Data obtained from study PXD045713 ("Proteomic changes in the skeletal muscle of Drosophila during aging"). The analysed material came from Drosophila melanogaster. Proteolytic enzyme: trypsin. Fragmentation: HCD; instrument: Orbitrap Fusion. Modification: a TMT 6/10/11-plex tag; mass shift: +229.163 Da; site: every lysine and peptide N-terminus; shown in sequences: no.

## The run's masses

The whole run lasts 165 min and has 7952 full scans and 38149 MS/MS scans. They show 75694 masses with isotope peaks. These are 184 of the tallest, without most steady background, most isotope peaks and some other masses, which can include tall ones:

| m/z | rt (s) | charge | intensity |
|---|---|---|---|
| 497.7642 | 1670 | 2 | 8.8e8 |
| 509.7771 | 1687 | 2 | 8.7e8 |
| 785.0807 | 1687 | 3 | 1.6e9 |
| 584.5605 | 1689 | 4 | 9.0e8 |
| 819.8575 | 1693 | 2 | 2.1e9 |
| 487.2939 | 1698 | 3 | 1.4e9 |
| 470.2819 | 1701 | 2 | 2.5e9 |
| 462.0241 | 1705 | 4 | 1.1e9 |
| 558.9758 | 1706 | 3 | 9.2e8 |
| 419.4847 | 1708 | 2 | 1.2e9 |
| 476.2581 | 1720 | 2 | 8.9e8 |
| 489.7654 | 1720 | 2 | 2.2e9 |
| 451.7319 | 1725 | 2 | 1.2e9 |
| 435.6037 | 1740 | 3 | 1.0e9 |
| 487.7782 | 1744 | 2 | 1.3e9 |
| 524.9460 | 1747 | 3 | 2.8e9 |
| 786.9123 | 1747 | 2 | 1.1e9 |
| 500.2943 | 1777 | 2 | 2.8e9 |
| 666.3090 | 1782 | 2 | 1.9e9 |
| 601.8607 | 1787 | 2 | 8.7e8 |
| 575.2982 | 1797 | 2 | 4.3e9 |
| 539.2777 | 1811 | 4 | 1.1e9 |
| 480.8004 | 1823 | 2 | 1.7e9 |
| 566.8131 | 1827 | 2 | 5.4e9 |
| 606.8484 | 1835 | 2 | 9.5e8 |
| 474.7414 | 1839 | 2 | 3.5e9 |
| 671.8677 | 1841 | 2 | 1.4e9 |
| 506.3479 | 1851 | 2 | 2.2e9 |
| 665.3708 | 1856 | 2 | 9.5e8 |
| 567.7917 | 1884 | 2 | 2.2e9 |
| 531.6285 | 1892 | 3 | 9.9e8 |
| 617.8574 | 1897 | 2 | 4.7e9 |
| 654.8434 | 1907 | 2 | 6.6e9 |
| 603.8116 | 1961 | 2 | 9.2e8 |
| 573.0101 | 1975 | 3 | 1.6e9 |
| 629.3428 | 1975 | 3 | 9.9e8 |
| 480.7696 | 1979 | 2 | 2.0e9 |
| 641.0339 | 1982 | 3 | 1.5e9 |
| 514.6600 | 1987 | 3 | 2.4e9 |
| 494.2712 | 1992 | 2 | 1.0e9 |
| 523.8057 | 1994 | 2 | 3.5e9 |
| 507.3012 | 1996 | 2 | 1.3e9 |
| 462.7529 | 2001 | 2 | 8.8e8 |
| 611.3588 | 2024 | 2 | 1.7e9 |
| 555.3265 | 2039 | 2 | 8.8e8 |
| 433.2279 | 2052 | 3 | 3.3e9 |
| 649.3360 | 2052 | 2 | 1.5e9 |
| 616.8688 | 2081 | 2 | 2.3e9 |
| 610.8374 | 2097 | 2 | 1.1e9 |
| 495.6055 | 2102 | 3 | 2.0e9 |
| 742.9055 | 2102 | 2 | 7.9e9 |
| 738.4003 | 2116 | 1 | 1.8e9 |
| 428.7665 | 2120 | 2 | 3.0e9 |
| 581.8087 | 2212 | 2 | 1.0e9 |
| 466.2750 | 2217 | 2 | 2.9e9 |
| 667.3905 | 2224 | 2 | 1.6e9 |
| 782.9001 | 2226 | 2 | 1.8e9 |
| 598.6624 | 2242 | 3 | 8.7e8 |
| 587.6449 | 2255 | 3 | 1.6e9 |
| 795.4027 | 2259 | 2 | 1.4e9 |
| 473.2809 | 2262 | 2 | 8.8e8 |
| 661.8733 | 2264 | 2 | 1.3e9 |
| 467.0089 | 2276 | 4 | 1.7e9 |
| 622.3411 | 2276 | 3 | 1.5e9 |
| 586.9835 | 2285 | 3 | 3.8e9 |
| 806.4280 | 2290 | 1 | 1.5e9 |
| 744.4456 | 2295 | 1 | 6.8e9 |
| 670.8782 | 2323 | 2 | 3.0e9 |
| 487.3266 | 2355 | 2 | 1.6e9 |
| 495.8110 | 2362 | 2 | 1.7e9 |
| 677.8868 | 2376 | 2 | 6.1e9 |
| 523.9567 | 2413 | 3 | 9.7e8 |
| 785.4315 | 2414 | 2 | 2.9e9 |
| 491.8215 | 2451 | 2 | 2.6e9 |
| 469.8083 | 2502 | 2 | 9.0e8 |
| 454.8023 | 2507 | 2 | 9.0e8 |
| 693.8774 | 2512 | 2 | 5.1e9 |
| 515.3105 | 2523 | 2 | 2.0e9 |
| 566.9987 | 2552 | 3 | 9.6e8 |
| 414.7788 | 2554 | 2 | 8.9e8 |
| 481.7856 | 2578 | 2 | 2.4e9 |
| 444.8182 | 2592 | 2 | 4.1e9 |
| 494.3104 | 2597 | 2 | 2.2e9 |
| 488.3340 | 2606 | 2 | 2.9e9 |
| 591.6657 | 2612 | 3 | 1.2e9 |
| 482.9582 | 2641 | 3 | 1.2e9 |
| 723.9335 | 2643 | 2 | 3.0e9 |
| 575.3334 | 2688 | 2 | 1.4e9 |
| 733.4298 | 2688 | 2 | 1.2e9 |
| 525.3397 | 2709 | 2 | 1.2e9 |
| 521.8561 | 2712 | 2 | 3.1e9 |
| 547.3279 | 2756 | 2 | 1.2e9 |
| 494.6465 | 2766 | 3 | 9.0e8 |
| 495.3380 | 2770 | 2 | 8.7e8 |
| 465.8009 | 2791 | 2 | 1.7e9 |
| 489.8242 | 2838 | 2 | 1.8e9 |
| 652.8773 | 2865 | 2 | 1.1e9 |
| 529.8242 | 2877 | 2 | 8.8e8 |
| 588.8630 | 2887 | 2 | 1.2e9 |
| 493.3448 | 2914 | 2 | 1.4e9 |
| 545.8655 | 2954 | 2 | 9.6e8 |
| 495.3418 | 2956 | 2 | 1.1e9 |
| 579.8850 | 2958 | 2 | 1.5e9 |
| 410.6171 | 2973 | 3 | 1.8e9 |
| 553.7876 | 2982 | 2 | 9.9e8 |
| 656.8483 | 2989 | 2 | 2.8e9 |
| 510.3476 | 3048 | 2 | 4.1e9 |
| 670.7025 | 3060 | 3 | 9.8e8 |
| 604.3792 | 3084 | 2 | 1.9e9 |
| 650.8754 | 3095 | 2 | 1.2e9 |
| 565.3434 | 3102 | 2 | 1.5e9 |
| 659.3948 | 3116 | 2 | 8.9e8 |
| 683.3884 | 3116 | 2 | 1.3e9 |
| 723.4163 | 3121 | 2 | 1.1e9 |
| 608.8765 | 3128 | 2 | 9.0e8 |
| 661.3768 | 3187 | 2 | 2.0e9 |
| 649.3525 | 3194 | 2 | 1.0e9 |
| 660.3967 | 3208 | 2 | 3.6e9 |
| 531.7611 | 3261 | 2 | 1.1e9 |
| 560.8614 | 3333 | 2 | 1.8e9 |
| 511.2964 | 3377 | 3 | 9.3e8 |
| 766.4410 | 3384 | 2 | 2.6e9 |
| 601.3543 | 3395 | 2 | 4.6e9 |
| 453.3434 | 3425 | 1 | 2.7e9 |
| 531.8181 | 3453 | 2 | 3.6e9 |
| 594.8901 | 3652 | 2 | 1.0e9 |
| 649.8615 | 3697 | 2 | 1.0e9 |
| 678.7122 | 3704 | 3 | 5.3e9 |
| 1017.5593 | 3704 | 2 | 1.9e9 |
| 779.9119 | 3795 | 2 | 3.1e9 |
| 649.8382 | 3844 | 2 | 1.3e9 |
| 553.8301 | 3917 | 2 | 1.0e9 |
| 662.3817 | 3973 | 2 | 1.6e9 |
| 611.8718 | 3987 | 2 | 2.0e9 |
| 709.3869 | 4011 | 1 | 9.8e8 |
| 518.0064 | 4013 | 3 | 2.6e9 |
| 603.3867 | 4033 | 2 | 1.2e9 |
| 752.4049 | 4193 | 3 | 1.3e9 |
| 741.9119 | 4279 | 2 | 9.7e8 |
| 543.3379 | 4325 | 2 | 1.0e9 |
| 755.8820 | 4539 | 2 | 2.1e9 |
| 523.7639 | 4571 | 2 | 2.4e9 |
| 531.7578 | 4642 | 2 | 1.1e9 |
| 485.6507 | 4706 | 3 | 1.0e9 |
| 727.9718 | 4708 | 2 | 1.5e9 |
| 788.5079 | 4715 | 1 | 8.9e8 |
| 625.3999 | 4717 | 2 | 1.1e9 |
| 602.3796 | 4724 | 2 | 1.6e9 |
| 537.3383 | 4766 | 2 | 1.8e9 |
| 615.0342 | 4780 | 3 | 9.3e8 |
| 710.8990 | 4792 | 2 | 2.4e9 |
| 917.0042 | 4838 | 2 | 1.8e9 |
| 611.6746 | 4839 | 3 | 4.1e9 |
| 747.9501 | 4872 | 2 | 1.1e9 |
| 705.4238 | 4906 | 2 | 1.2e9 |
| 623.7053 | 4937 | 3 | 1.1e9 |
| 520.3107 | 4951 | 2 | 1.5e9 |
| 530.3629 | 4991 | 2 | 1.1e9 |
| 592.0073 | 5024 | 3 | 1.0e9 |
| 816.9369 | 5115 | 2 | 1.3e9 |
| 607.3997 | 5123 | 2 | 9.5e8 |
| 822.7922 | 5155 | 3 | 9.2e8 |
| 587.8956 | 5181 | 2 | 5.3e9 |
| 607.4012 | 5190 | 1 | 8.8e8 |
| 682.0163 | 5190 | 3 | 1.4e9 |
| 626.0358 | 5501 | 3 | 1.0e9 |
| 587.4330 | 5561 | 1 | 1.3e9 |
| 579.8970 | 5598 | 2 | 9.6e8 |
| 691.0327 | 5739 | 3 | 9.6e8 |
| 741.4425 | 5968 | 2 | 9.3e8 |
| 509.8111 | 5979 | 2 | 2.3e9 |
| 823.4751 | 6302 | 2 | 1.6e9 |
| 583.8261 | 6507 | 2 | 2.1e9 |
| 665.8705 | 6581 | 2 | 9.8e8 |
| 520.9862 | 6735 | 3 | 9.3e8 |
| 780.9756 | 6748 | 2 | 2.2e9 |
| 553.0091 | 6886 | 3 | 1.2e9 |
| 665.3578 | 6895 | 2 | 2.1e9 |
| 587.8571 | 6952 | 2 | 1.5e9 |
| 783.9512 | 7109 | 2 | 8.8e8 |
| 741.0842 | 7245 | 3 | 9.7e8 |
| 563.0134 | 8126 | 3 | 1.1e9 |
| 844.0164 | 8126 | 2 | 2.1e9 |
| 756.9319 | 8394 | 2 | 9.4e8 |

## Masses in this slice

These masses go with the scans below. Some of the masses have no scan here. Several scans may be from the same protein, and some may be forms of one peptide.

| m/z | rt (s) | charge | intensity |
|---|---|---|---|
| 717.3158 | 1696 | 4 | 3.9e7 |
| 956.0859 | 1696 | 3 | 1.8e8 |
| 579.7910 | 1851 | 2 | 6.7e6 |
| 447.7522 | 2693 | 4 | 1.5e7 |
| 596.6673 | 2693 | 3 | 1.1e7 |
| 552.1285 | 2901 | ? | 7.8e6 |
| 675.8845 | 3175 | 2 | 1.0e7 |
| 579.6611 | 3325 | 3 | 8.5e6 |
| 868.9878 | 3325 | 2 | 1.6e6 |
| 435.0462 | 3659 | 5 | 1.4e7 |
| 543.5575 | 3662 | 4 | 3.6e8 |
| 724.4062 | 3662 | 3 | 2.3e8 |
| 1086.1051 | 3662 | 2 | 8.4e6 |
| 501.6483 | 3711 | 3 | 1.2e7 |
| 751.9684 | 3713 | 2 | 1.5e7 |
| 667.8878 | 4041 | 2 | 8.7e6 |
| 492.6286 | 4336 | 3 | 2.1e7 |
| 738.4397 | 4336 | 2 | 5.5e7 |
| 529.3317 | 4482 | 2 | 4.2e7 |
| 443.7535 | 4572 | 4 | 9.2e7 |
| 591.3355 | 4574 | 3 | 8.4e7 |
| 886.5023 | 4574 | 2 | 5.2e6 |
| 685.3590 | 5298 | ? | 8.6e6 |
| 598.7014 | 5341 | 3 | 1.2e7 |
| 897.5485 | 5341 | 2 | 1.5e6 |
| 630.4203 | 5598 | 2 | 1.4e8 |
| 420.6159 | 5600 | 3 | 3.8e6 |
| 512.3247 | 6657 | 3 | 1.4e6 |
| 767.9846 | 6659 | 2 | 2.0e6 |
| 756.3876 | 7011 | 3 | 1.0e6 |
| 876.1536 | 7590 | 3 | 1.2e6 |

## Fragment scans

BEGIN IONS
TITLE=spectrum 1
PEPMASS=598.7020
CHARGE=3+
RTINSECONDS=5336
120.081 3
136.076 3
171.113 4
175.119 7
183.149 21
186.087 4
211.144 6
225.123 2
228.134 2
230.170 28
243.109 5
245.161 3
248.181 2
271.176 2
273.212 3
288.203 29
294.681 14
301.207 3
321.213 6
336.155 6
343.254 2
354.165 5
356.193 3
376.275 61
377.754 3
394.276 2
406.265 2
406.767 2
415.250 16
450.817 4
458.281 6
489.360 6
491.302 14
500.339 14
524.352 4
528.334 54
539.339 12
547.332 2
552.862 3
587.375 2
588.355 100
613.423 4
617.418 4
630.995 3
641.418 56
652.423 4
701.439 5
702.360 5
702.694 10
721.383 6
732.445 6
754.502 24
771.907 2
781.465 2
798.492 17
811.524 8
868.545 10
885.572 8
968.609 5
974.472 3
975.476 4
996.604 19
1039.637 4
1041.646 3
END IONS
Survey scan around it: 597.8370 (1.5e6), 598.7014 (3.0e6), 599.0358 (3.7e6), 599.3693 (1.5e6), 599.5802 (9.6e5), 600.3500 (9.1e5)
Call: ANIILGGQPLPDK
Match probability: 99%
Ion assignments: 376.275 = y(1)+, 491.302 = y(2)+, 588.355 = y(3)+, 294.681 = y(3)++, 701.439 = y(4)+, 798.492 = y(5)+, 301.207 = b(1)+, 415.250 = b(2)+, 528.334 = b(3)+, 641.418 = b(4)+, 754.502 = b(5)+, 811.524 = b(6)+, 868.545 = b(7)+, 996.604 = b(8)+, 781.465 = y(5)-NH3+, 273.212 = a(1)+, 500.339 = a(3)+, 613.423 = a(4)+, 968.609 = a(8)+, 171.113 = int LG, 183.149 = int PL-CO, 186.087 = int GQ, 211.144 = int PL, 228.134 = int NI, 243.109 = int GGQ, 356.193 = int LGGQ, 230.170 = intact tag

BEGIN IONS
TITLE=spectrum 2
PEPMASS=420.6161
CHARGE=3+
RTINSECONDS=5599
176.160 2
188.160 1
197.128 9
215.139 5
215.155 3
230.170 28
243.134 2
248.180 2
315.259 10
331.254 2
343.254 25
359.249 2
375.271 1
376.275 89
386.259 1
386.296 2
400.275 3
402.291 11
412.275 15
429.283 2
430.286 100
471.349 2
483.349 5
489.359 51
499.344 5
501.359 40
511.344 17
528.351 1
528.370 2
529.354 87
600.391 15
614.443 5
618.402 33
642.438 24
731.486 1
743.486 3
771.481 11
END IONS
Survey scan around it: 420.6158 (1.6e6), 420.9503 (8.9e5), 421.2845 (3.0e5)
Call: LSVIELK
Match probability: 99%
Ion assignments: 376.275 = y(1)+, 489.359 = y(2)+, 618.402 = y(3)+, 731.486 = y(4)+, 343.254 = b(1)+, 430.286 = b(2)+, 529.354 = b(3)+, 642.438 = b(4)+, 771.481 = b(5)+, 359.249 = y(1)-NH3+, 471.349 = y(2)-H2O+, 600.391 = y(3)-H2O+, 412.275 = b(2)-H2O+, 511.344 = b(3)-H2O+, 315.259 = a(1)+, 402.291 = a(2)+, 501.359 = a(3)+, 614.443 = a(4)+, 743.486 = a(5)+, 215.139 = int IE-CO, 243.134 = int IE, 230.170 = intact tag

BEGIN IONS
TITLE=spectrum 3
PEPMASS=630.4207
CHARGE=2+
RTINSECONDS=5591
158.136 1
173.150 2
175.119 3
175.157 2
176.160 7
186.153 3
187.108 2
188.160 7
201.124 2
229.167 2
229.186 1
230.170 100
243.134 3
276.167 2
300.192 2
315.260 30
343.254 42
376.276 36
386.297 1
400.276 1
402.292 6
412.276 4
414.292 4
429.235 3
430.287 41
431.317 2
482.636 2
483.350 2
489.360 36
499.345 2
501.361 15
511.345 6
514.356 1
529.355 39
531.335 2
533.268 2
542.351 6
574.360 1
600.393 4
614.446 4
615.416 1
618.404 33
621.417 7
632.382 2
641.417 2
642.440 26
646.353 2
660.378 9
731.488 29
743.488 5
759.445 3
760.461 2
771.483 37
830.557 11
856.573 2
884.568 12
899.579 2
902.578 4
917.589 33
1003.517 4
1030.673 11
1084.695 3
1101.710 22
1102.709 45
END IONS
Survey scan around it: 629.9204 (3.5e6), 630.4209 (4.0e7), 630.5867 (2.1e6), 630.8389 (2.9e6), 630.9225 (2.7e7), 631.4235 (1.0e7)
The same neutral mass as scan 2, in a different charge state and at about the same time. Shared peaks include that scan's b(2)+, b(3)+, b(4)+, b(5)+, y(1)+, y(2)+, y(3)+ and y(4)+.
Call: LSVIELK
Match probability: 99%
Ion assignments: 376.276 = y(1)+, 489.360 = y(2)+, 618.404 = y(3)+, 731.488 = y(4)+, 830.557 = y(5)+, 917.589 = y(6)+, 343.254 = b(1)+, 430.287 = b(2)+, 529.355 = b(3)+, 642.440 = b(4)+, 771.483 = b(5)+, 884.568 = b(6)+, 600.393 = y(3)-H2O+, 899.579 = y(6)-H2O+, 412.276 = b(2)-H2O+, 511.345 = b(3)-H2O+, 315.260 = a(1)+, 402.292 = a(2)+, 501.361 = a(3)+, 614.446 = a(4)+, 743.488 = a(5)+, 856.573 = a(6)+, 621.417 = parent-H2O++, 187.108 = int SV, 243.134 = int IE, 300.192 = int SVI, 429.235 = int SVIE, 230.170 = intact tag

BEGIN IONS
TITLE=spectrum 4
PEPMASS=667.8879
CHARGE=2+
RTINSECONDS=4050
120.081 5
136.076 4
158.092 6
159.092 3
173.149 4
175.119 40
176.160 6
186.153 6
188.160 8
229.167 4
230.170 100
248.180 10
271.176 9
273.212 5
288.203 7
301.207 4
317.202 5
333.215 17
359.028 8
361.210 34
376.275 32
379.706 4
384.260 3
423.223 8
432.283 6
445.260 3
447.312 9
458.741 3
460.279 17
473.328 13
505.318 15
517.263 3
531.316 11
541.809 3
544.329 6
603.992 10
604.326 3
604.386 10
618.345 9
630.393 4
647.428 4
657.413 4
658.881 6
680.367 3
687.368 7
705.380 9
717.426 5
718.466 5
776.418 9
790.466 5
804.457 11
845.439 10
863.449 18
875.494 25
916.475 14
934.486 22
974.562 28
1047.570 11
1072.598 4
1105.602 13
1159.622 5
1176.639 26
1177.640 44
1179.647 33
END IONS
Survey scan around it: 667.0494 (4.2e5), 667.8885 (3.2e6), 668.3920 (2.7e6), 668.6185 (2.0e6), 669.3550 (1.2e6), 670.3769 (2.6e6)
Call: MVASSASALLR
Match probability: 99%
Ion assignments: 175.119 = y(1)+, 288.203 = y(2)+, 630.393 = y(6)+, 717.426 = y(7)+, 804.457 = y(8)+, 875.494 = y(9)+, 974.562 = y(10)+, 361.210 = b(1)+, 460.279 = b(2)+, 531.316 = b(3)+, 618.345 = b(4)+, 705.380 = b(5)+, 776.418 = b(6)+, 863.449 = b(7)+, 934.486 = b(8)+, 1047.570 = b(9)+, 158.092 = y(1)-NH3+, 271.176 = y(2)-NH3+, 384.260 = y(3)-NH3+, 687.368 = b(5)-H2O+, 845.439 = b(7)-H2O+, 916.475 = b(8)-H2O+, 333.215 = a(1)+, 432.283 = a(2)+, 658.881 = parent-H2O++, 230.170 = intact tag

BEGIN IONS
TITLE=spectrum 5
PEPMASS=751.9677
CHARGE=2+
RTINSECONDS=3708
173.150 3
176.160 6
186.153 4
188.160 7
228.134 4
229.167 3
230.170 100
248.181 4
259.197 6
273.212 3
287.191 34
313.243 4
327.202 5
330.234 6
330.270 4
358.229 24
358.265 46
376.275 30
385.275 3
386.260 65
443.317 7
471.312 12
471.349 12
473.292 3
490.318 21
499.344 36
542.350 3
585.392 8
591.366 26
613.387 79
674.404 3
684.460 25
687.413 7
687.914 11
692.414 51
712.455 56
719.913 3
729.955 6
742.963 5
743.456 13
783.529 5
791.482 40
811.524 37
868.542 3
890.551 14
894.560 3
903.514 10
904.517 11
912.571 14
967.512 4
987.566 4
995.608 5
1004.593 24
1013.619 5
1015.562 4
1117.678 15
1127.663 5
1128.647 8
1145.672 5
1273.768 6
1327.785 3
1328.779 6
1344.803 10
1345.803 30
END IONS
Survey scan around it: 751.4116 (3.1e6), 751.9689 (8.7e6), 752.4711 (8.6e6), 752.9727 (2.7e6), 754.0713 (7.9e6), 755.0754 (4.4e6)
Call: GVINVVTTNK
Match probability: 99%
Ion assignments: 376.275 = y(1)+, 490.318 = y(2)+, 591.366 = y(3)+, 692.414 = y(4)+, 791.482 = y(5)+, 890.551 = y(6)+, 1004.593 = y(7)+, 1117.678 = y(8)+, 287.191 = b(1)+, 386.260 = b(2)+, 499.344 = b(3)+, 613.387 = b(4)+, 712.455 = b(5)+, 811.524 = b(6)+, 912.571 = b(7)+, 1013.619 = b(8)+, 1127.663 = b(9)+, 473.292 = y(2)-NH3+, 674.404 = y(4)-H2O+, 987.566 = y(7)-NH3+, 894.560 = b(7)-H2O+, 995.608 = b(8)-H2O+, 259.197 = a(1)+, 358.265 = a(2)+, 471.349 = a(3)+, 585.392 = a(4)+, 684.460 = a(5)+, 783.529 = a(6)+, 742.963 = parent-H2O++, 743.456 = parent-NH3++, 228.134 = int IN, 327.202 = int VIN, 230.170 = intact tag

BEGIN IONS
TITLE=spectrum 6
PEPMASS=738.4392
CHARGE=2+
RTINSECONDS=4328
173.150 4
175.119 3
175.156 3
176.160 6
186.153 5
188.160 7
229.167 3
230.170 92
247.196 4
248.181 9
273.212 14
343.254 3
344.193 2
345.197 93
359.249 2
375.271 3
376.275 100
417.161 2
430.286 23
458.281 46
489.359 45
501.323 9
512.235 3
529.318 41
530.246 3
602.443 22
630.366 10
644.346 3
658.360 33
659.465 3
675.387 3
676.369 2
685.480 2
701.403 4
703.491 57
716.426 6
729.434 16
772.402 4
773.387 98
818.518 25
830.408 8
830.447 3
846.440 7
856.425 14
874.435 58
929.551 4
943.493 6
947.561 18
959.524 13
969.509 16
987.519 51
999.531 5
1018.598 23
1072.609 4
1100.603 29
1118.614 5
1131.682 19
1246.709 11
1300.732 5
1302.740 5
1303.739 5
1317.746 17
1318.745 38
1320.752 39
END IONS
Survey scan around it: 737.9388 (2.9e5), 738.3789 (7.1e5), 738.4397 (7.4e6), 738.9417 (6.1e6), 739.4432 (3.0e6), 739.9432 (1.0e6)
Call: DLAEDTLIK
Match probability: 99%
Ion assignments: 376.275 = y(1)+, 489.359 = y(2)+, 602.443 = y(3)+, 703.491 = y(4)+, 818.518 = y(5)+, 947.561 = y(6)+, 1018.598 = y(7)+, 1131.682 = y(8)+, 345.197 = b(1)+, 458.281 = b(2)+, 529.318 = b(3)+, 658.360 = b(4)+, 773.387 = b(5)+, 874.435 = b(6)+, 987.519 = b(7)+, 1100.603 = b(8)+, 359.249 = y(1)-NH3+, 685.480 = y(4)-H2O+, 929.551 = y(6)-H2O+, 856.425 = b(6)-H2O+, 969.509 = b(7)-H2O+, 430.286 = a(2)+, 501.323 = a(3)+, 630.366 = a(4)+, 846.440 = a(6)+, 959.524 = a(7)+, 1072.609 = a(8)+, 729.434 = parent-H2O++, 417.161 = int AEDT, 230.170 = intact tag

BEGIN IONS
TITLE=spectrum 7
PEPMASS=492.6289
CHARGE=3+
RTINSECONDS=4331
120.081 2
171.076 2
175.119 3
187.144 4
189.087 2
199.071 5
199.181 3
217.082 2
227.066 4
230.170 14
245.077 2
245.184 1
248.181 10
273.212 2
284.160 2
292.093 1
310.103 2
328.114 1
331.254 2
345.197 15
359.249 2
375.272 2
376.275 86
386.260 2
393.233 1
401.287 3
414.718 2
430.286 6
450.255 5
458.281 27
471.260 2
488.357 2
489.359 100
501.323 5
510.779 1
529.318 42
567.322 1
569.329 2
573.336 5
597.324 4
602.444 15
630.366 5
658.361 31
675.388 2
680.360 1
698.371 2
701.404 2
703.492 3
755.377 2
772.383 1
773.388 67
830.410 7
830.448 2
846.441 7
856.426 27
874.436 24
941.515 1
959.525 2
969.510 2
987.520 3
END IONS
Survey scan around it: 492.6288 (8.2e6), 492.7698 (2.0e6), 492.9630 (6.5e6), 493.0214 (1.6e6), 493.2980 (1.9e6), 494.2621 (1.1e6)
Same neutral mass as scan 6, in a different charge state and at about the same time. Recurring here: that scan's b(4)+, b(5)+, b(6)+, b(7)+, y(1)+, y(2)+, y(3)+ and y(4)+.
Call: DLAEDTLIK
Match probability: 99%
Ion assignments: 376.275 = y(1)+, 489.359 = y(2)+, 245.184 = y(2)++, 602.444 = y(3)+, 703.492 = y(4)+, 345.197 = b(1)+, 458.281 = b(2)+, 529.318 = b(3)+, 658.361 = b(4)+, 773.388 = b(5)+, 874.436 = b(6)+, 987.520 = b(7)+, 359.249 = y(1)-NH3+, 755.377 = b(5)-H2O+, 856.426 = b(6)-H2O+, 969.510 = b(7)-H2O+, 430.286 = a(2)+, 501.323 = a(3)+, 630.366 = a(4)+, 846.441 = a(6)+, 959.525 = a(7)+, 189.087 = int DT-CO, 199.071 = int DT-H2O, 217.082 = int DT, 227.066 = int ED-H2O, 245.077 = int ED, 230.170 = intact tag

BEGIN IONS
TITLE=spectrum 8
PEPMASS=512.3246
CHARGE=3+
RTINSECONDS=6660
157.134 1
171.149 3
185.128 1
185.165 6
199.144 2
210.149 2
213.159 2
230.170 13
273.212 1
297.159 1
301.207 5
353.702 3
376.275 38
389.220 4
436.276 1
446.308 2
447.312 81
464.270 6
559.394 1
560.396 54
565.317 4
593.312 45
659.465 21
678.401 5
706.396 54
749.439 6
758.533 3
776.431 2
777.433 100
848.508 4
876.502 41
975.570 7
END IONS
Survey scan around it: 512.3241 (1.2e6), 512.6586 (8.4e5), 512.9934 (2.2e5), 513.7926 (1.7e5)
Call: AYELAVVLAK
Match probability: 99%
Ion assignments: 376.275 = y(1)+, 447.312 = y(2)+, 560.396 = y(3)+, 659.465 = y(4)+, 758.533 = y(5)+, 301.207 = b(1)+, 464.270 = b(2)+, 593.312 = b(3)+, 706.396 = b(4)+, 777.433 = b(5)+, 876.502 = b(6)+, 975.570 = b(7)+, 273.212 = a(1)+, 436.276 = a(2)+, 565.317 = a(3)+, 678.401 = a(4)+, 749.439 = a(5)+, 848.508 = a(6)+, 157.134 = int LA-CO, 171.149 = int VV-CO, 185.128 = int LA, 185.165 = int VL-CO, 199.144 = int VV, 213.159 = int VL, 230.170 = intact tag

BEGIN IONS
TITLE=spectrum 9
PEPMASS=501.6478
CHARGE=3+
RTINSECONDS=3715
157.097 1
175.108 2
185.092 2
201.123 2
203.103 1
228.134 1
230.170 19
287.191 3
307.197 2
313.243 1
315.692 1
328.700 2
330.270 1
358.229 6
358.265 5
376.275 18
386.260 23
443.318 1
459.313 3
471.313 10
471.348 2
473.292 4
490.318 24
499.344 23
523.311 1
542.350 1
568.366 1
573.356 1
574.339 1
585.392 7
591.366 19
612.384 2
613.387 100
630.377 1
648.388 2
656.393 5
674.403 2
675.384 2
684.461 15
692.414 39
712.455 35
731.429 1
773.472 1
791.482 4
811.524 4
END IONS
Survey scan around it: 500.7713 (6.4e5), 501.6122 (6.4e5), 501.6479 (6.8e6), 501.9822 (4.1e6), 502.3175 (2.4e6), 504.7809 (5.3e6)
Same neutral mass as scan 5, in a different charge state and at about the same time. Recurring here: that scan's b(4)+, b(5)+, b(6)+, y(1)+, y(2)+, y(3)+, y(4)+ and y(5)+.
Call: GVINVVTTNK
Match probability: 99%
Ion assignments: 376.275 = y(1)+, 490.318 = y(2)+, 591.366 = y(3)+, 692.414 = y(4)+, 791.482 = y(5)+, 287.191 = b(1)+, 386.260 = b(2)+, 499.344 = b(3)+, 613.387 = b(4)+, 712.455 = b(5)+, 811.524 = b(6)+, 473.292 = y(2)-NH3+, 573.356 = y(3)-H2O+, 574.339 = y(3)-NH3+, 674.403 = y(4)-H2O+, 675.384 = y(4)-NH3+, 773.472 = y(5)-H2O+, 358.265 = a(2)+, 471.348 = a(3)+, 585.392 = a(4)+, 684.461 = a(5)+, 175.108 = int TT-CO, 185.092 = int TT-H2O, 201.123 = int VT, 203.103 = int TT, 228.134 = int IN, 230.170 = intact tag

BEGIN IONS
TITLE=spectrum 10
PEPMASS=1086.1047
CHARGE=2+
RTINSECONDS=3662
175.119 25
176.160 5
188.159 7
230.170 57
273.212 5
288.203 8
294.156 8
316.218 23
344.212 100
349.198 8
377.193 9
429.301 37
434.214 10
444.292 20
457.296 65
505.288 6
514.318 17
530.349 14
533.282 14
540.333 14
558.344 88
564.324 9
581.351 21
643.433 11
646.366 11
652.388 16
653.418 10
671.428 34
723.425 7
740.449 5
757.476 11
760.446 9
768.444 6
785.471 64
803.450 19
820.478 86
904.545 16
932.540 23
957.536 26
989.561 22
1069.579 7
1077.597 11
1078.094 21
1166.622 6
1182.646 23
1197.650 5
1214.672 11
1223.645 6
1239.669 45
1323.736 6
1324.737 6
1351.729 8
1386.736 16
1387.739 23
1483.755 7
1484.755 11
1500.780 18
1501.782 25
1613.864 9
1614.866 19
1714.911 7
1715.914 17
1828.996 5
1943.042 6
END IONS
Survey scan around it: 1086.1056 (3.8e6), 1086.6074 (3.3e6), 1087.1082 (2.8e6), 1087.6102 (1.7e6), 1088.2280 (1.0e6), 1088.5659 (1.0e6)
Call: NLTLNFGPQHPAAHGVLR
Match probability: 99%
Ion assignments: 175.119 = y(1)+, 288.203 = y(2)+, 444.292 = y(4)+, 581.351 = y(5)+, 652.388 = y(6)+, 723.425 = y(7)+, 820.478 = y(8)+, 957.536 = y(9)+, 1182.646 = y(11)+, 1239.669 = y(12)+, 1386.736 = y(13)+, 1500.780 = y(14)+, 1613.864 = y(15)+, 1714.911 = y(16)+, 344.212 = b(1)+, 457.296 = b(2)+, 558.344 = b(3)+, 671.428 = b(4)+, 785.471 = b(5)+, 932.540 = b(6)+, 989.561 = b(7)+, 1214.672 = b(9)+, 1351.729 = b(10)+, 564.324 = y(5)-NH3+, 803.450 = y(8)-NH3+, 1483.755 = y(14)-NH3+, 540.333 = b(3)-H2O+, 653.418 = b(4)-H2O+, 768.444 = b(5)-NH3+, 1069.579 = b(8)-NH3+, 1197.650 = b(9)-NH3+, 316.218 = a(1)+, 429.301 = a(2)+, 530.349 = a(3)+, 643.433 = a(4)+, 757.476 = a(5)+, 904.545 = a(6)+, 1323.736 = a(10)+, 1077.597 = parent-NH3++, 294.156 = int HGV, 377.193 = int HPAA, 434.214 = int QHPA, 533.282 = int PAAHGV, 230.170 = intact tag, 1078.094 = parent-NH3++ iso1, 1324.737 = a(10)+ iso1, 1387.739 = y(13)+ iso1, 1484.755 = y(14)-NH3+ iso1, 1501.782 = y(14)+ iso1

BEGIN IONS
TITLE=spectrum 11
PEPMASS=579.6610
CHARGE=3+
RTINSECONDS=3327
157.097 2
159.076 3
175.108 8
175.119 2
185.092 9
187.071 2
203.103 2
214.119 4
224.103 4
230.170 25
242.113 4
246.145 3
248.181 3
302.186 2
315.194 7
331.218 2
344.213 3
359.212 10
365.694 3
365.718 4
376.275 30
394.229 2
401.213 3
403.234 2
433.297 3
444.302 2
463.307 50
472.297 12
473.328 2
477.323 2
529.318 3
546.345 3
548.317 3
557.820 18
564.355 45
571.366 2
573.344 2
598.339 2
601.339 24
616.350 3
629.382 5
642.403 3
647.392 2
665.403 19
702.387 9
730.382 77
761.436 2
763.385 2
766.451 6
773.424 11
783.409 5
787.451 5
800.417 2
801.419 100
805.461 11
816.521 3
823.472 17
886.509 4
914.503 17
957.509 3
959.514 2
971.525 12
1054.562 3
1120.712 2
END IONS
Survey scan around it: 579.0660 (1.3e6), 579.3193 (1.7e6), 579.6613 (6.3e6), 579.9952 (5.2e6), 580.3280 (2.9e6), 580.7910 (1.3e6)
Call: EIEEAIGTTTSK
Match probability: 99%
Ion assignments: 376.275 = y(1)+, 463.307 = y(2)+, 564.355 = y(3)+, 665.403 = y(4)+, 766.451 = y(5)+, 823.472 = y(6)+, 359.212 = b(1)+, 472.297 = b(2)+, 601.339 = b(3)+, 730.382 = b(4)+, 801.419 = b(5)+, 914.503 = b(6)+, 971.525 = b(7)+, 546.345 = y(3)-H2O+, 647.392 = y(4)-H2O+, 805.461 = y(6)-H2O+, 403.234 = y(6)-H2O++, 783.409 = b(5)-H2O+, 1054.562 = b(8)-H2O+, 331.218 = a(1)+, 444.302 = a(2)+, 573.344 = a(3)+, 702.387 = a(4)+, 773.424 = a(5)+, 886.509 = a(6)+, 159.076 = int GT, 175.108 = int TT-CO, 185.092 = int TT-H2O, 203.103 = int TT, 230.170 = intact tag

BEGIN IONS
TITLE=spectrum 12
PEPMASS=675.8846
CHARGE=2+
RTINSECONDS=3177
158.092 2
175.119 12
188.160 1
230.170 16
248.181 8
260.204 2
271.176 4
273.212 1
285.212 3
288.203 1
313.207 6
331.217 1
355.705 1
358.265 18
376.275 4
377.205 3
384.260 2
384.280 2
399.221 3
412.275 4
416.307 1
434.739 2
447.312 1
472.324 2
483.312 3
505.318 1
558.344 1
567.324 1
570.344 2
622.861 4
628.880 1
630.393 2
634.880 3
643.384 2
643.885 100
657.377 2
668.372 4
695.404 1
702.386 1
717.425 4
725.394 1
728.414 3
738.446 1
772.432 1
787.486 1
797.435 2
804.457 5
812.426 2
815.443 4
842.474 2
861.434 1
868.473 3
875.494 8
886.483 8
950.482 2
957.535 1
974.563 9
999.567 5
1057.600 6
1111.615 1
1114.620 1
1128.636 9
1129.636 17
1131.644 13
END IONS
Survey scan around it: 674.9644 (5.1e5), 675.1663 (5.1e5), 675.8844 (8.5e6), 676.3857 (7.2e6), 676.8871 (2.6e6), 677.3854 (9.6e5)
Against scan 4, the neutral mass is about 15.99 Da heavier. Shared peaks include scan 4's y(1)+, y(2)+, y(6)+, y(7)+, y(8)+, y(9)+ and y(10)+. Shifted by that mass: scan 4's b(1)+ to 377.205, b(8)+ to 950.482.
Call: M[Oxidation]VASSASALLR
Match probability: 99%
Ion assignments: 175.119 = y(1)+, 288.203 = y(2)+, 472.324 = y(4)+, 630.393 = y(6)+, 717.425 = y(7)+, 804.457 = y(8)+, 875.494 = y(9)+, 974.563 = y(10)+, 377.205 = b(1)+, 950.482 = b(8)+, 158.092 = y(1)-NH3+, 271.176 = y(2)-NH3+, 384.260 = y(3)-NH3+, 957.535 = y(10)-NH3+, 412.275 = b(2)-CH4SO+, 483.312 = b(3)-CH4SO+, 570.344 = b(4)-CH4SO+, 657.377 = b(5)-CH4SO+, 728.414 = b(6)-CH4SO+, 815.443 = b(7)-CH4SO+, 861.434 = b(7)-H2O+, 886.483 = b(8)-CH4SO+, 999.567 = b(9)-CH4SO+, 643.885 = parent-CH4SO++, 230.170 = intact tag

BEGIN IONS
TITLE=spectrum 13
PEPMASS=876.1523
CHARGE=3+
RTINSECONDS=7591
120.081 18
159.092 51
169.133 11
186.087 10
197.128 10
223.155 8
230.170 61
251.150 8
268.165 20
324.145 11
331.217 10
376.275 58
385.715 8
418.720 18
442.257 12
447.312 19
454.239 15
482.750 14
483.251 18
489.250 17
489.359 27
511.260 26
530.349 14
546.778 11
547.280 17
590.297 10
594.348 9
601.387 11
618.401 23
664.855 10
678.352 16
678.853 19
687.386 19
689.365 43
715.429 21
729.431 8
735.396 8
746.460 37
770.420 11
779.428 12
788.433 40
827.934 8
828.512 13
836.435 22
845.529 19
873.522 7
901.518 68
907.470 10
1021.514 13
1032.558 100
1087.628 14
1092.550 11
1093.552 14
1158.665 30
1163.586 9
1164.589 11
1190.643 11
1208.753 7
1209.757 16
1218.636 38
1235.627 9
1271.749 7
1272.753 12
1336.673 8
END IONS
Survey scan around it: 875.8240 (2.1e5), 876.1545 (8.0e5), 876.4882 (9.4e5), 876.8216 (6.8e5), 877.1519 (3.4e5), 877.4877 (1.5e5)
Call: TLNETLMWHIANQVQELK
Match probability: 99%
Ion assignments: 376.275 = y(1)+, 489.359 = y(2)+, 618.401 = y(3)+, 746.460 = y(4)+, 845.529 = y(5)+, 1087.628 = y(7)+, 1158.665 = y(8)+, 1271.749 = y(9)+, 331.217 = b(1)+, 687.386 = b(4)+, 788.433 = b(5)+, 901.518 = b(6)+, 1032.558 = b(7)+, 1218.636 = b(8)+, 678.352 = b(9)++, 729.431 = y(4)-NH3+, 530.349 = a(3)+, 873.522 = a(6)+, 1190.643 = a(8)+, 186.087 = int AN, 223.155 = int HI-CO, 251.150 = int HI, 324.145 = int WH, 159.092 = imm(W), 230.170 = intact tag, 678.853 = b(9)++ iso1

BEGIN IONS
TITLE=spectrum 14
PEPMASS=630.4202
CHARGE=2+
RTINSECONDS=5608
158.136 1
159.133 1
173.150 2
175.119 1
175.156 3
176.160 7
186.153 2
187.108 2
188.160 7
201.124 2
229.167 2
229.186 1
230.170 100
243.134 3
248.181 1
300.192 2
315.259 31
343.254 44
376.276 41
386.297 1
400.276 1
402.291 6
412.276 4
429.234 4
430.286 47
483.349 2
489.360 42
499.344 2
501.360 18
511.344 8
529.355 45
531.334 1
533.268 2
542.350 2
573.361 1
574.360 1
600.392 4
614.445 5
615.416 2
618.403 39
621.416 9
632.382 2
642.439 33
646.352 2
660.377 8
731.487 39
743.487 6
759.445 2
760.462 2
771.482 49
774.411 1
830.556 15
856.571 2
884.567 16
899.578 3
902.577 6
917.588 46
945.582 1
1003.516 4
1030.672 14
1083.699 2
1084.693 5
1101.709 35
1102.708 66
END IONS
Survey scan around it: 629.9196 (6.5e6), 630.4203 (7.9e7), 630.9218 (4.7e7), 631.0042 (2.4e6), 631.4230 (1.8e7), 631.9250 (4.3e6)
Same neutral mass as scan 2, at another charge and at about the same time. Recurring here: scan 2's b(2)+, b(3)+, b(4)+, b(5)+, y(1)+, y(2)+, y(3)+ and y(4)+.
Call: LSVIELK
Match probability: 99%
Ion assignments: 376.276 = y(1)+, 489.360 = y(2)+, 618.403 = y(3)+, 731.487 = y(4)+, 830.556 = y(5)+, 917.588 = y(6)+, 343.254 = b(1)+, 430.286 = b(2)+, 529.355 = b(3)+, 642.439 = b(4)+, 771.482 = b(5)+, 884.567 = b(6)+, 600.392 = y(3)-H2O+, 899.578 = y(6)-H2O+, 412.276 = b(2)-H2O+, 511.344 = b(3)-H2O+, 315.259 = a(1)+, 402.291 = a(2)+, 501.360 = a(3)+, 614.445 = a(4)+, 743.487 = a(5)+, 856.571 = a(6)+, 621.416 = parent-H2O++, 187.108 = int SV, 243.134 = int IE, 300.192 = int SVI, 429.234 = int SVIE, 230.170 = intact tag

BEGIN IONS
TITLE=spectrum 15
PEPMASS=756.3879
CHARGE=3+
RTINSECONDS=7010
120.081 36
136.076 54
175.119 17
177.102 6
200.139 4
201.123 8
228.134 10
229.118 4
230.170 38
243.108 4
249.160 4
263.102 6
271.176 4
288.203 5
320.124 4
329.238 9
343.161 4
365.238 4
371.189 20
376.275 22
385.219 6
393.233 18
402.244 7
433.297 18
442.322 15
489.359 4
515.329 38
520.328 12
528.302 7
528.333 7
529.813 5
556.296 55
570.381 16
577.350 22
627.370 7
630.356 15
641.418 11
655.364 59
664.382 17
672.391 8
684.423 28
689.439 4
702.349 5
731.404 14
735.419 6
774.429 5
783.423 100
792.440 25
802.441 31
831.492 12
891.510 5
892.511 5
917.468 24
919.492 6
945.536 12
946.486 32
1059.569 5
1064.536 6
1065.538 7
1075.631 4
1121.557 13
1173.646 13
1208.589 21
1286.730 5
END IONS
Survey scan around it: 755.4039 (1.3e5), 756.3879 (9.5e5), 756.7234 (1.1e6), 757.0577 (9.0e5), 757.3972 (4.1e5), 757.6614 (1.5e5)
Call: YYVQYLSGFDATDLNIR
Match probability: 99%
Ion assignments: 175.119 = y(1)+, 288.203 = y(2)+, 402.244 = y(3)+, 515.329 = y(4)+, 630.356 = y(5)+, 731.404 = y(6)+, 802.441 = y(7)+, 917.468 = y(8)+, 1064.536 = y(9)+, 1121.557 = y(10)+, 1208.589 = y(11)+, 393.233 = b(1)+, 556.296 = b(2)+, 655.364 = b(3)+, 783.423 = b(4)+, 946.486 = b(5)+, 1059.569 = b(6)+, 271.176 = y(2)-NH3+, 385.219 = y(3)-NH3+, 365.238 = a(1)+, 528.302 = a(2)+, 627.370 = a(3)+, 200.139 = int VQ-CO, 201.123 = int LS, 228.134 = int VQ, 229.118 = int DL, 263.102 = int FD, 320.124 = int GFD, 343.161 = int DLN, 120.081 = imm(F), 136.076 = imm(Y), 230.170 = intact tag, 1065.538 = y(9)+ iso1

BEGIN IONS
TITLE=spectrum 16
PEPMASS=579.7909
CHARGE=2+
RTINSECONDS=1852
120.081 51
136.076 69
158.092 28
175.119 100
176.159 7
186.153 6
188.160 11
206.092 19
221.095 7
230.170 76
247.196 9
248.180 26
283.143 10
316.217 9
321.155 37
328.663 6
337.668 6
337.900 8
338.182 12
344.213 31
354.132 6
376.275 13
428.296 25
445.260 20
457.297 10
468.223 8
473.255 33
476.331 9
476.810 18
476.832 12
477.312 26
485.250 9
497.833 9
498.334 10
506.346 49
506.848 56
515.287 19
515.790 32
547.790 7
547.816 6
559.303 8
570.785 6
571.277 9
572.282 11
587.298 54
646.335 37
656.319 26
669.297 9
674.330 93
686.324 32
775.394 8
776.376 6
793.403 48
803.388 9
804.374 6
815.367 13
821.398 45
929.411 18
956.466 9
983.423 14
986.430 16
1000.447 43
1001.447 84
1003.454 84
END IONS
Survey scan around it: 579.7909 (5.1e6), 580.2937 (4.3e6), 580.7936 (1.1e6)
Call: NENSFYR
Match probability: 99%
Ion assignments: 175.119 = y(1)+, 338.182 = y(2)+, 485.250 = y(3)+, 572.282 = y(4)+, 686.324 = y(5)+, 815.367 = y(6)+, 344.213 = b(1)+, 473.255 = b(2)+, 587.298 = b(3)+, 674.330 = b(4)+, 821.398 = b(5)+, 158.092 = y(1)-NH3+, 321.155 = y(2)-NH3+, 468.223 = y(3)-NH3+, 669.297 = y(5)-NH3+, 656.319 = b(4)-H2O+, 803.388 = b(5)-H2O+, 804.374 = b(5)-NH3+, 316.217 = a(1)+, 445.260 = a(2)+, 559.303 = a(3)+, 646.335 = a(4)+, 793.403 = a(5)+, 570.785 = parent-H2O++, 571.277 = parent-NH3++, 120.081 = imm(F), 136.076 = imm(Y), 230.170 = intact tag

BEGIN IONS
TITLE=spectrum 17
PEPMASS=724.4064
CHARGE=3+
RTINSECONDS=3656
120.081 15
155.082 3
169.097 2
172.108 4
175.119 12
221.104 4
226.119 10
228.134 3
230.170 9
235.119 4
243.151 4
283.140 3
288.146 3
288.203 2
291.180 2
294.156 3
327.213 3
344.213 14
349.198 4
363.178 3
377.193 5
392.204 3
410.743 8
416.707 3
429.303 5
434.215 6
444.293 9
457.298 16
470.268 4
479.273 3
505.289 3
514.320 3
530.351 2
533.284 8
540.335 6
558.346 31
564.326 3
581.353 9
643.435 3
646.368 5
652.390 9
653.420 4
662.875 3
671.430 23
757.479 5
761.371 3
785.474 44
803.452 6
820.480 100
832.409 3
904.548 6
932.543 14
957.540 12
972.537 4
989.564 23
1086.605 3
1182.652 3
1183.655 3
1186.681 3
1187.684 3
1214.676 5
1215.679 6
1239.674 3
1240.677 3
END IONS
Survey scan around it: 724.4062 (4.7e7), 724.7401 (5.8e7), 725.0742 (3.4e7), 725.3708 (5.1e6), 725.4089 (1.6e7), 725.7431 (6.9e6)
The same neutral mass as scan 10, in a different charge state and at about the same time. Shared peaks include scan 10's y(2)+, y(4)+, y(5)+, y(6)+, y(8)+, y(9)+, y(11)+ and y(12)+.
Call: NLTLNFGPQHPAAHGVLR
Match probability: 99%
Ion assignments: 175.119 = y(1)+, 288.203 = y(2)+, 444.293 = y(4)+, 581.353 = y(5)+, 291.180 = y(5)++, 652.390 = y(6)+, 820.480 = y(8)+, 410.743 = y(8)++, 957.540 = y(9)+, 479.273 = y(9)++, 1182.652 = y(11)+, 1239.674 = y(12)+, 344.213 = b(1)+, 457.298 = b(2)+, 558.346 = b(3)+, 671.430 = b(4)+, 785.474 = b(5)+, 932.543 = b(6)+, 989.564 = b(7)+, 1214.676 = b(9)+, 564.326 = y(5)-NH3+, 803.452 = y(8)-NH3+, 540.335 = b(3)-H2O+, 653.420 = b(4)-H2O+, 972.537 = b(7)-NH3+, 429.303 = a(2)+, 530.351 = a(3)+, 643.435 = a(4)+, 757.479 = a(5)+, 904.548 = a(6)+, 1186.681 = a(9)+, 155.082 = int GP, 169.097 = int PA, 226.119 = int PQ, 228.134 = int LN, 235.119 = int HP, 283.140 = int GPQ, 294.156 = int HGV, 363.178 = int PQH, 377.193 = int HPAA, 434.215 = int QHPA, 533.284 = int PAAHGV, 120.081 = imm(F), 230.170 = intact tag, 1183.655 = y(11)+ iso1, 1187.684 = a(9)+ iso1, 1215.679 = b(9)+ iso1, 1240.677 = y(12)+ iso1

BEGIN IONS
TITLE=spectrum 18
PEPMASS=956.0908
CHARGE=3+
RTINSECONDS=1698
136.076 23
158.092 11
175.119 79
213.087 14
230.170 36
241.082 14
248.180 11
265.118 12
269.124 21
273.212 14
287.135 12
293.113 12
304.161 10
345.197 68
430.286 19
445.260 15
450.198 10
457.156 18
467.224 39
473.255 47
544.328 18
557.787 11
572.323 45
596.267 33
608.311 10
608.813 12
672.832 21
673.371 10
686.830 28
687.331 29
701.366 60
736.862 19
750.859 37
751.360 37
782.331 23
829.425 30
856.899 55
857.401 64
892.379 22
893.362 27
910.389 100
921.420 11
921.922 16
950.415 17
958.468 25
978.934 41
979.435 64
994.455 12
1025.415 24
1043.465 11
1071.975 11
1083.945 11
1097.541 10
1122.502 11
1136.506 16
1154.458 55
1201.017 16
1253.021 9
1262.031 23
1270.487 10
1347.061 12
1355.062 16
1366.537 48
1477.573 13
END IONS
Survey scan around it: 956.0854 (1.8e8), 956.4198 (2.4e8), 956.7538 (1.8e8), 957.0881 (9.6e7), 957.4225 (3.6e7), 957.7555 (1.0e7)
Call: DQVEQEREEQPDEDQGEEYER
Match probability: 99%
Ion assignments: 175.119 = y(1)+, 304.161 = y(2)+, 467.224 = y(3)+, 596.267 = y(4)+, 782.331 = y(6)+, 910.389 = y(7)+, 1025.415 = y(8)+, 1154.458 = y(9)+, 1366.537 = y(11)+, 345.197 = b(1)+, 473.255 = b(2)+, 572.323 = b(3)+, 701.366 = b(4)+, 829.425 = b(5)+, 958.468 = b(6)+, 557.787 = b(7)++, 686.830 = b(9)++, 750.859 = b(10)++, 856.899 = b(12)++, 921.420 = b(13)++, 978.934 = b(14)++, 158.092 = y(1)-NH3+, 287.135 = y(2)-NH3+, 450.198 = y(3)-NH3+, 892.379 = y(7)-H2O+, 893.362 = y(7)-NH3+, 1477.573 = y(12)-NH3+, 1253.021 = y(20)-NH3++, 1097.541 = b(7)-NH3+, 445.260 = a(2)+, 544.328 = a(3)+, 673.371 = a(4)+, 950.415 = parent-NH3+++, 213.087 = int PD, 265.118 = int EY-CO, 293.113 = int EY, 457.156 = int PDED, 136.076 = imm(Y), 230.170 = intact tag, 687.331 = b(9)++ iso1, 751.360 = b(10)++ iso1, 857.401 = b(12)++ iso1, 921.922 = b(13)++ iso1, 979.435 = b(14)++ iso1

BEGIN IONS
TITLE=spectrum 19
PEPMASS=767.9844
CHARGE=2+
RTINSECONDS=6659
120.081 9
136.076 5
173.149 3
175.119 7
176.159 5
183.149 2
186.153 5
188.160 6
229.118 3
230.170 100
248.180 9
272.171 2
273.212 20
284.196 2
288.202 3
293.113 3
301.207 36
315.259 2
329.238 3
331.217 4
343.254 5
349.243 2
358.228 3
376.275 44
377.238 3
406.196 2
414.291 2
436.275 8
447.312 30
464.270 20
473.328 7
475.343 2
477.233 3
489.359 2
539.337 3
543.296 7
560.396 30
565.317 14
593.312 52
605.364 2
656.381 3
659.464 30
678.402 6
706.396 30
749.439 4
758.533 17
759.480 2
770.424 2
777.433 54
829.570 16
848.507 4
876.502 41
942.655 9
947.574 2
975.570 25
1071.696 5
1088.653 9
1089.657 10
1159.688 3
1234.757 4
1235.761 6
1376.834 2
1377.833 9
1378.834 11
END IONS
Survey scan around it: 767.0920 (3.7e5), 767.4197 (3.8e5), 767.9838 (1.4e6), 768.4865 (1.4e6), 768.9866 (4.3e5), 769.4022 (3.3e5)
The same neutral mass as scan 8, at another charge and at about the same time. Shared peaks include that scan's b(5)+, b(6)+, b(7)+, y(1)+, y(2)+, y(3)+, y(4)+ and y(5)+.
Call: AYELAVVLAK
Match probability: 99%
Ion assignments: 376.275 = y(1)+, 447.312 = y(2)+, 560.396 = y(3)+, 659.464 = y(4)+, 758.533 = y(5)+, 829.570 = y(6)+, 942.655 = y(7)+, 1071.696 = y(8)+, 1234.757 = y(9)+, 301.207 = b(1)+, 464.270 = b(2)+, 593.312 = b(3)+, 706.396 = b(4)+, 777.433 = b(5)+, 876.502 = b(6)+, 975.570 = b(7)+, 1088.653 = b(8)+, 1159.688 = b(9)+, 273.212 = a(1)+, 436.275 = a(2)+, 565.317 = a(3)+, 678.402 = a(4)+, 749.439 = a(5)+, 848.507 = a(6)+, 947.574 = a(7)+, 284.196 = int LAV, 293.113 = int YE, 406.196 = int YEL, 477.233 = int YELA, 136.076 = imm(Y), 230.170 = intact tag, 1089.657 = b(8)+ iso1, 1235.761 = y(9)+ iso1

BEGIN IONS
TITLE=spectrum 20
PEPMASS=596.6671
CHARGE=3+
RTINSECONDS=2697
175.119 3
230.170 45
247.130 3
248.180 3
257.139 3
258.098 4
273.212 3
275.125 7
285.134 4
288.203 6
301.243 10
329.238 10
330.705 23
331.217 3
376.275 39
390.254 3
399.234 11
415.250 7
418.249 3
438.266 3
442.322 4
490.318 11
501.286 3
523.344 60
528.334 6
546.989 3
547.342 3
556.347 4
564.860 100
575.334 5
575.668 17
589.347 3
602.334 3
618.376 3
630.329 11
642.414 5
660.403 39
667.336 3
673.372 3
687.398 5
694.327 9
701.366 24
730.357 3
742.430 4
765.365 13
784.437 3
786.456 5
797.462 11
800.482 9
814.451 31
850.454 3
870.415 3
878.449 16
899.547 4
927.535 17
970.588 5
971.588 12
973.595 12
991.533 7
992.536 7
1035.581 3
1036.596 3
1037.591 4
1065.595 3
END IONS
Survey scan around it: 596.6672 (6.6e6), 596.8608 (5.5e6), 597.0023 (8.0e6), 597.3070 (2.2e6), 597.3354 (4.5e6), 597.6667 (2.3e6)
Call: TSM[Oxidation]EALIHHFK
Match probability: 99%
Ion assignments: 376.275 = y(1)+, 523.344 = y(2)+, 660.403 = y(3)+, 330.705 = y(3)++, 797.462 = y(4)+, 399.234 = y(4)++, 331.217 = b(1)+, 418.249 = b(2)+, 694.327 = b(4)+, 765.365 = b(5)+, 878.449 = b(6)+, 991.533 = b(7)+, 501.286 = b(3)-CH4SO+, 630.329 = b(4)-CH4SO+, 701.366 = b(5)-CH4SO+, 814.451 = b(6)-CH4SO+, 927.535 = b(7)-CH4SO+, 390.254 = a(2)+, 850.454 = a(6)+, 575.334 = parent-CH4SO+++, 230.170 = intact tag, 992.536 = b(7)+ iso1

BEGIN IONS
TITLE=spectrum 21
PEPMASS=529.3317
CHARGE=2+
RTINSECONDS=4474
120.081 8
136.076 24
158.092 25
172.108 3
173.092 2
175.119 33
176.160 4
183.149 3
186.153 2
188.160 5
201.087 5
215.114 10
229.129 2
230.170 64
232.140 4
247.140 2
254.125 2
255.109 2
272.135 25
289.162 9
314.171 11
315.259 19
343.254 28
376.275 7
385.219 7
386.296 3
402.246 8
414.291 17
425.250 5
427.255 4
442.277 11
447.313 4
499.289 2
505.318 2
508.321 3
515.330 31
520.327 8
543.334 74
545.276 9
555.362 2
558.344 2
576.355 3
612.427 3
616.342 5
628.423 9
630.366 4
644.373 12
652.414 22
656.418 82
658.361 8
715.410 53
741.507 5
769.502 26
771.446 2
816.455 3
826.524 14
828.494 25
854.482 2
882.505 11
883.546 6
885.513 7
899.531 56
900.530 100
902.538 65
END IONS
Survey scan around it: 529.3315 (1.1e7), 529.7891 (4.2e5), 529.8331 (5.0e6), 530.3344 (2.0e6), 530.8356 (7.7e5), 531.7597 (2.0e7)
Call: LAELIGGR
Match probability: 98%
Ion assignments: 175.119 = y(1)+, 232.140 = y(2)+, 289.162 = y(3)+, 402.246 = y(4)+, 515.330 = y(5)+, 644.373 = y(6)+, 715.410 = y(7)+, 343.254 = b(1)+, 414.291 = b(2)+, 543.334 = b(3)+, 656.418 = b(4)+, 769.502 = b(5)+, 826.524 = b(6)+, 883.546 = b(7)+, 158.092 = y(1)-NH3+, 215.114 = y(2)-NH3+, 272.135 = y(3)-NH3+, 385.219 = y(4)-NH3+, 315.259 = a(1)+, 386.296 = a(2)+, 628.423 = a(4)+, 741.507 = a(5)+, 520.327 = parent-H2O++, 173.092 = int AE-CO, 201.087 = int AE, 314.171 = int AEL, 427.255 = int AELI, 230.170 = intact tag

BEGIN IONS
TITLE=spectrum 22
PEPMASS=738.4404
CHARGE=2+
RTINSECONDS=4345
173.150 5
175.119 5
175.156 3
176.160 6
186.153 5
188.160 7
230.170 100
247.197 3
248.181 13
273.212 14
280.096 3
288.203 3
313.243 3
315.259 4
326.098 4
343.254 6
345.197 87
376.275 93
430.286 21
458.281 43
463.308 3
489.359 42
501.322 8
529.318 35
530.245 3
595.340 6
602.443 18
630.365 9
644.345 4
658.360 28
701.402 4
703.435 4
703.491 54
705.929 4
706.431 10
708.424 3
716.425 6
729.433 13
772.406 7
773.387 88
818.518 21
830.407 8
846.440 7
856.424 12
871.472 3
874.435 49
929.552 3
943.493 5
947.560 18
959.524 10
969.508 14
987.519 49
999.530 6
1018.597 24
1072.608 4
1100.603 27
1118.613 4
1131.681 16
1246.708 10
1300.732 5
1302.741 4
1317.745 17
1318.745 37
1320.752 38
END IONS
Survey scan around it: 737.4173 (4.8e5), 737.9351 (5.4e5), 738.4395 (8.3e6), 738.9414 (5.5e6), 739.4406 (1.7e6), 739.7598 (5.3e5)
Same neutral mass as scan 7, in a different charge state and at about the same time. The peaks in common include that scan's b(4)+, b(5)+, b(6)+, b(7)+, y(1)+, y(2)+, y(3)+ and y(4)+.
Call: DLAEDTLIK
Match probability: 99%
Ion assignments: 376.275 = y(1)+, 489.359 = y(2)+, 602.443 = y(3)+, 703.491 = y(4)+, 818.518 = y(5)+, 947.560 = y(6)+, 1018.597 = y(7)+, 1131.681 = y(8)+, 345.197 = b(1)+, 458.281 = b(2)+, 529.318 = b(3)+, 658.360 = b(4)+, 773.387 = b(5)+, 874.435 = b(6)+, 987.519 = b(7)+, 1100.603 = b(8)+, 929.552 = y(6)-H2O+, 856.424 = b(6)-H2O+, 969.508 = b(7)-H2O+, 430.286 = a(2)+, 501.322 = a(3)+, 630.365 = a(4)+, 846.440 = a(6)+, 959.524 = a(7)+, 1072.608 = a(8)+, 729.433 = parent-H2O++, 230.170 = intact tag

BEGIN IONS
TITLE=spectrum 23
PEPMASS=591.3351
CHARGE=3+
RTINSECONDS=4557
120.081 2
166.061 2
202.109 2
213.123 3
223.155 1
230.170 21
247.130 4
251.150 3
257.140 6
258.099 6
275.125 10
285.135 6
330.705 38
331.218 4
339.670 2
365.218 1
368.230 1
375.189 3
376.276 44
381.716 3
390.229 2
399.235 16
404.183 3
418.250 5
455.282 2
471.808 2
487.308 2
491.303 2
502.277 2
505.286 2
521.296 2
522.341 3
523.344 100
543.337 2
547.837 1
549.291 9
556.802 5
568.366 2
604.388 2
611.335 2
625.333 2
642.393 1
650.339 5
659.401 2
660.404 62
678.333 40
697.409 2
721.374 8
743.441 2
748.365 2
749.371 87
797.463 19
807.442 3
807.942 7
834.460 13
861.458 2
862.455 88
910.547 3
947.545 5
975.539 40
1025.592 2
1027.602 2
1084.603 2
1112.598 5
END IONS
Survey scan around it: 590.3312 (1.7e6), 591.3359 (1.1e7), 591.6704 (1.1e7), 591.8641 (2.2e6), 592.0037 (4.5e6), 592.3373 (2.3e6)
Relative to scan 20, this peptide measures about 16.00 Da lighter. The peaks in common include that scan's b(1)+, b(2)+, y(1)+, y(2)+, y(3)+, y(3)++, y(4)+ and y(4)++. Moved by the same mass: scan 20's b(4)+ to 678.333, b(5)+ to 749.371, b(6)+ to 862.455, b(7)+ to 975.539.
Call: TSMEALIHHFK
Match probability: 99%
Ion assignments: 376.276 = y(1)+, 523.344 = y(2)+, 660.404 = y(3)+, 330.705 = y(3)++, 797.463 = y(4)+, 399.235 = y(4)++, 910.547 = y(5)+, 547.837 = y(7)++, 331.218 = b(1)+, 418.250 = b(2)+, 549.291 = b(3)+, 678.333 = b(4)+, 749.371 = b(5)+, 862.455 = b(6)+, 975.539 = b(7)+, 1112.598 = b(8)+, 556.802 = b(8)++, 625.333 = b(9)++, 642.393 = y(3)-H2O+, 521.296 = a(3)+, 650.339 = a(4)+, 721.374 = a(5)+, 834.460 = a(6)+, 947.545 = a(7)+, 1084.603 = a(8)+, 223.155 = int IH-CO, 247.130 = int HH-CO, 251.150 = int IH, 257.140 = int HF-CO, 275.125 = int HH, 285.135 = int HF, 120.081 = imm(F), 230.170 = intact tag

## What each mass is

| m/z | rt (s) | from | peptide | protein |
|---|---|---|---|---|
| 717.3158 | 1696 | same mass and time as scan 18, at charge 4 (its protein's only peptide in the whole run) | DQVEQEREEQPDEDQGEEYER | Glt (rests on one peptide) |
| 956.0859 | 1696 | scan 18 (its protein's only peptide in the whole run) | DQVEQEREEQPDEDQGEEYER | Glt (rests on one peptide) |
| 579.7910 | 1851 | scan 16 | NENSFYR | Hem |
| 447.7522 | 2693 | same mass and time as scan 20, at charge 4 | TSM[Oxidation]EALIHHFK | ND-49 |
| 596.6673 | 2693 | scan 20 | TSM[Oxidation]EALIHHFK | ND-49 |
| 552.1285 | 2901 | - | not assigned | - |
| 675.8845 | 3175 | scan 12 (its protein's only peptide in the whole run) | M[Oxidation]VASSASALLR | AT26877p (C6TP44) (rests on one peptide) |
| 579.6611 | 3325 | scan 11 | EIEEAIGTTTSK | GH05102p (Q9VR44) |
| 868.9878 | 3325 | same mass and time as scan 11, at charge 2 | EIEEAIGTTTSK | GH05102p (Q9VR44) |
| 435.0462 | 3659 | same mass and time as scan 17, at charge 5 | NLTLNFGPQHPAAHGVLR | ND-49 |
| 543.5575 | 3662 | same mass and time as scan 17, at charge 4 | NLTLNFGPQHPAAHGVLR | ND-49 |
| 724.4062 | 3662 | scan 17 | NLTLNFGPQHPAAHGVLR | ND-49 |
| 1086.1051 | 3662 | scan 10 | NLTLNFGPQHPAAHGVLR | ND-49 |
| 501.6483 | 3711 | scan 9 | GVINVVTTNK | Ssadh |
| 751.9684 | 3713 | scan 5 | GVINVVTTNK | Ssadh |
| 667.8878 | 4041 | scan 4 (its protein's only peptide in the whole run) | MVASSASALLR | AT26877p (C6TP44) (rests on one peptide) |
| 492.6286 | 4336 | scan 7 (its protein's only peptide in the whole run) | DLAEDTLIK | for (rests on one peptide) |
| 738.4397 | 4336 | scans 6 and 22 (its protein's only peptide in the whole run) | DLAEDTLIK | for (rests on one peptide) |
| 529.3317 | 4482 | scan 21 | LAELIGGR | GH05102p (Q9VR44) |
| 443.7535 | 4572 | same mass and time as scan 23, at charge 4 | TSMEALIHHFK | ND-49 |
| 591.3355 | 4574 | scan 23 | TSMEALIHHFK | ND-49 |
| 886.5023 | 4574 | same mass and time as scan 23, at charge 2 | TSMEALIHHFK | ND-49 |
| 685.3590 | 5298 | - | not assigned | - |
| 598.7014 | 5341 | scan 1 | ANIILGGQPLPDK | Ssadh |
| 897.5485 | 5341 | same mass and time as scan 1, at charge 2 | ANIILGGQPLPDK | Ssadh |
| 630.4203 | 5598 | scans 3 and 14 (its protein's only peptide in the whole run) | LSVIELK | GstO3 (rests on one peptide) |
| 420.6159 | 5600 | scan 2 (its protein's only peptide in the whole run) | LSVIELK | GstO3 (rests on one peptide) |
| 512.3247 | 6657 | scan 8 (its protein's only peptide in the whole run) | AYELAVVLAK | CG12096 (rests on one peptide) |
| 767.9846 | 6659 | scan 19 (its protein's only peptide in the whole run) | AYELAVVLAK | CG12096 (rests on one peptide) |
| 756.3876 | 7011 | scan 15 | YYVQYLSGFDATDLNIR | Hem |
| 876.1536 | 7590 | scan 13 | TLNETLMWHIANQVQELK | Hem |

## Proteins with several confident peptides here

- Scans 1, 5 and 9: 2 peptides of Succinate-semialdehyde dehydrogenase (Ssadh, Q9VBP6). These scans cover residues 225-234 and 374-386 of its 509 residues.
- Scans 10, 17, 20 and 23: 2 peptides of Complex I-49kD (ND-49, Q9V4E0). These scans cover residues 84-101 and 378-388 of its 468 residues.
- Scans 11 and 21: 2 peptides of GH05102p (CT10168, Q9VR44). These scans cover residues 111-118 and 246-257 of its 493 residues.
- Scans 13, 15 and 16: 3 peptides of Membrane-associated protein Hem (Hem, P55162). These scans cover residues 429-445, 850-867 and 1008-1014 of its 1126 residues.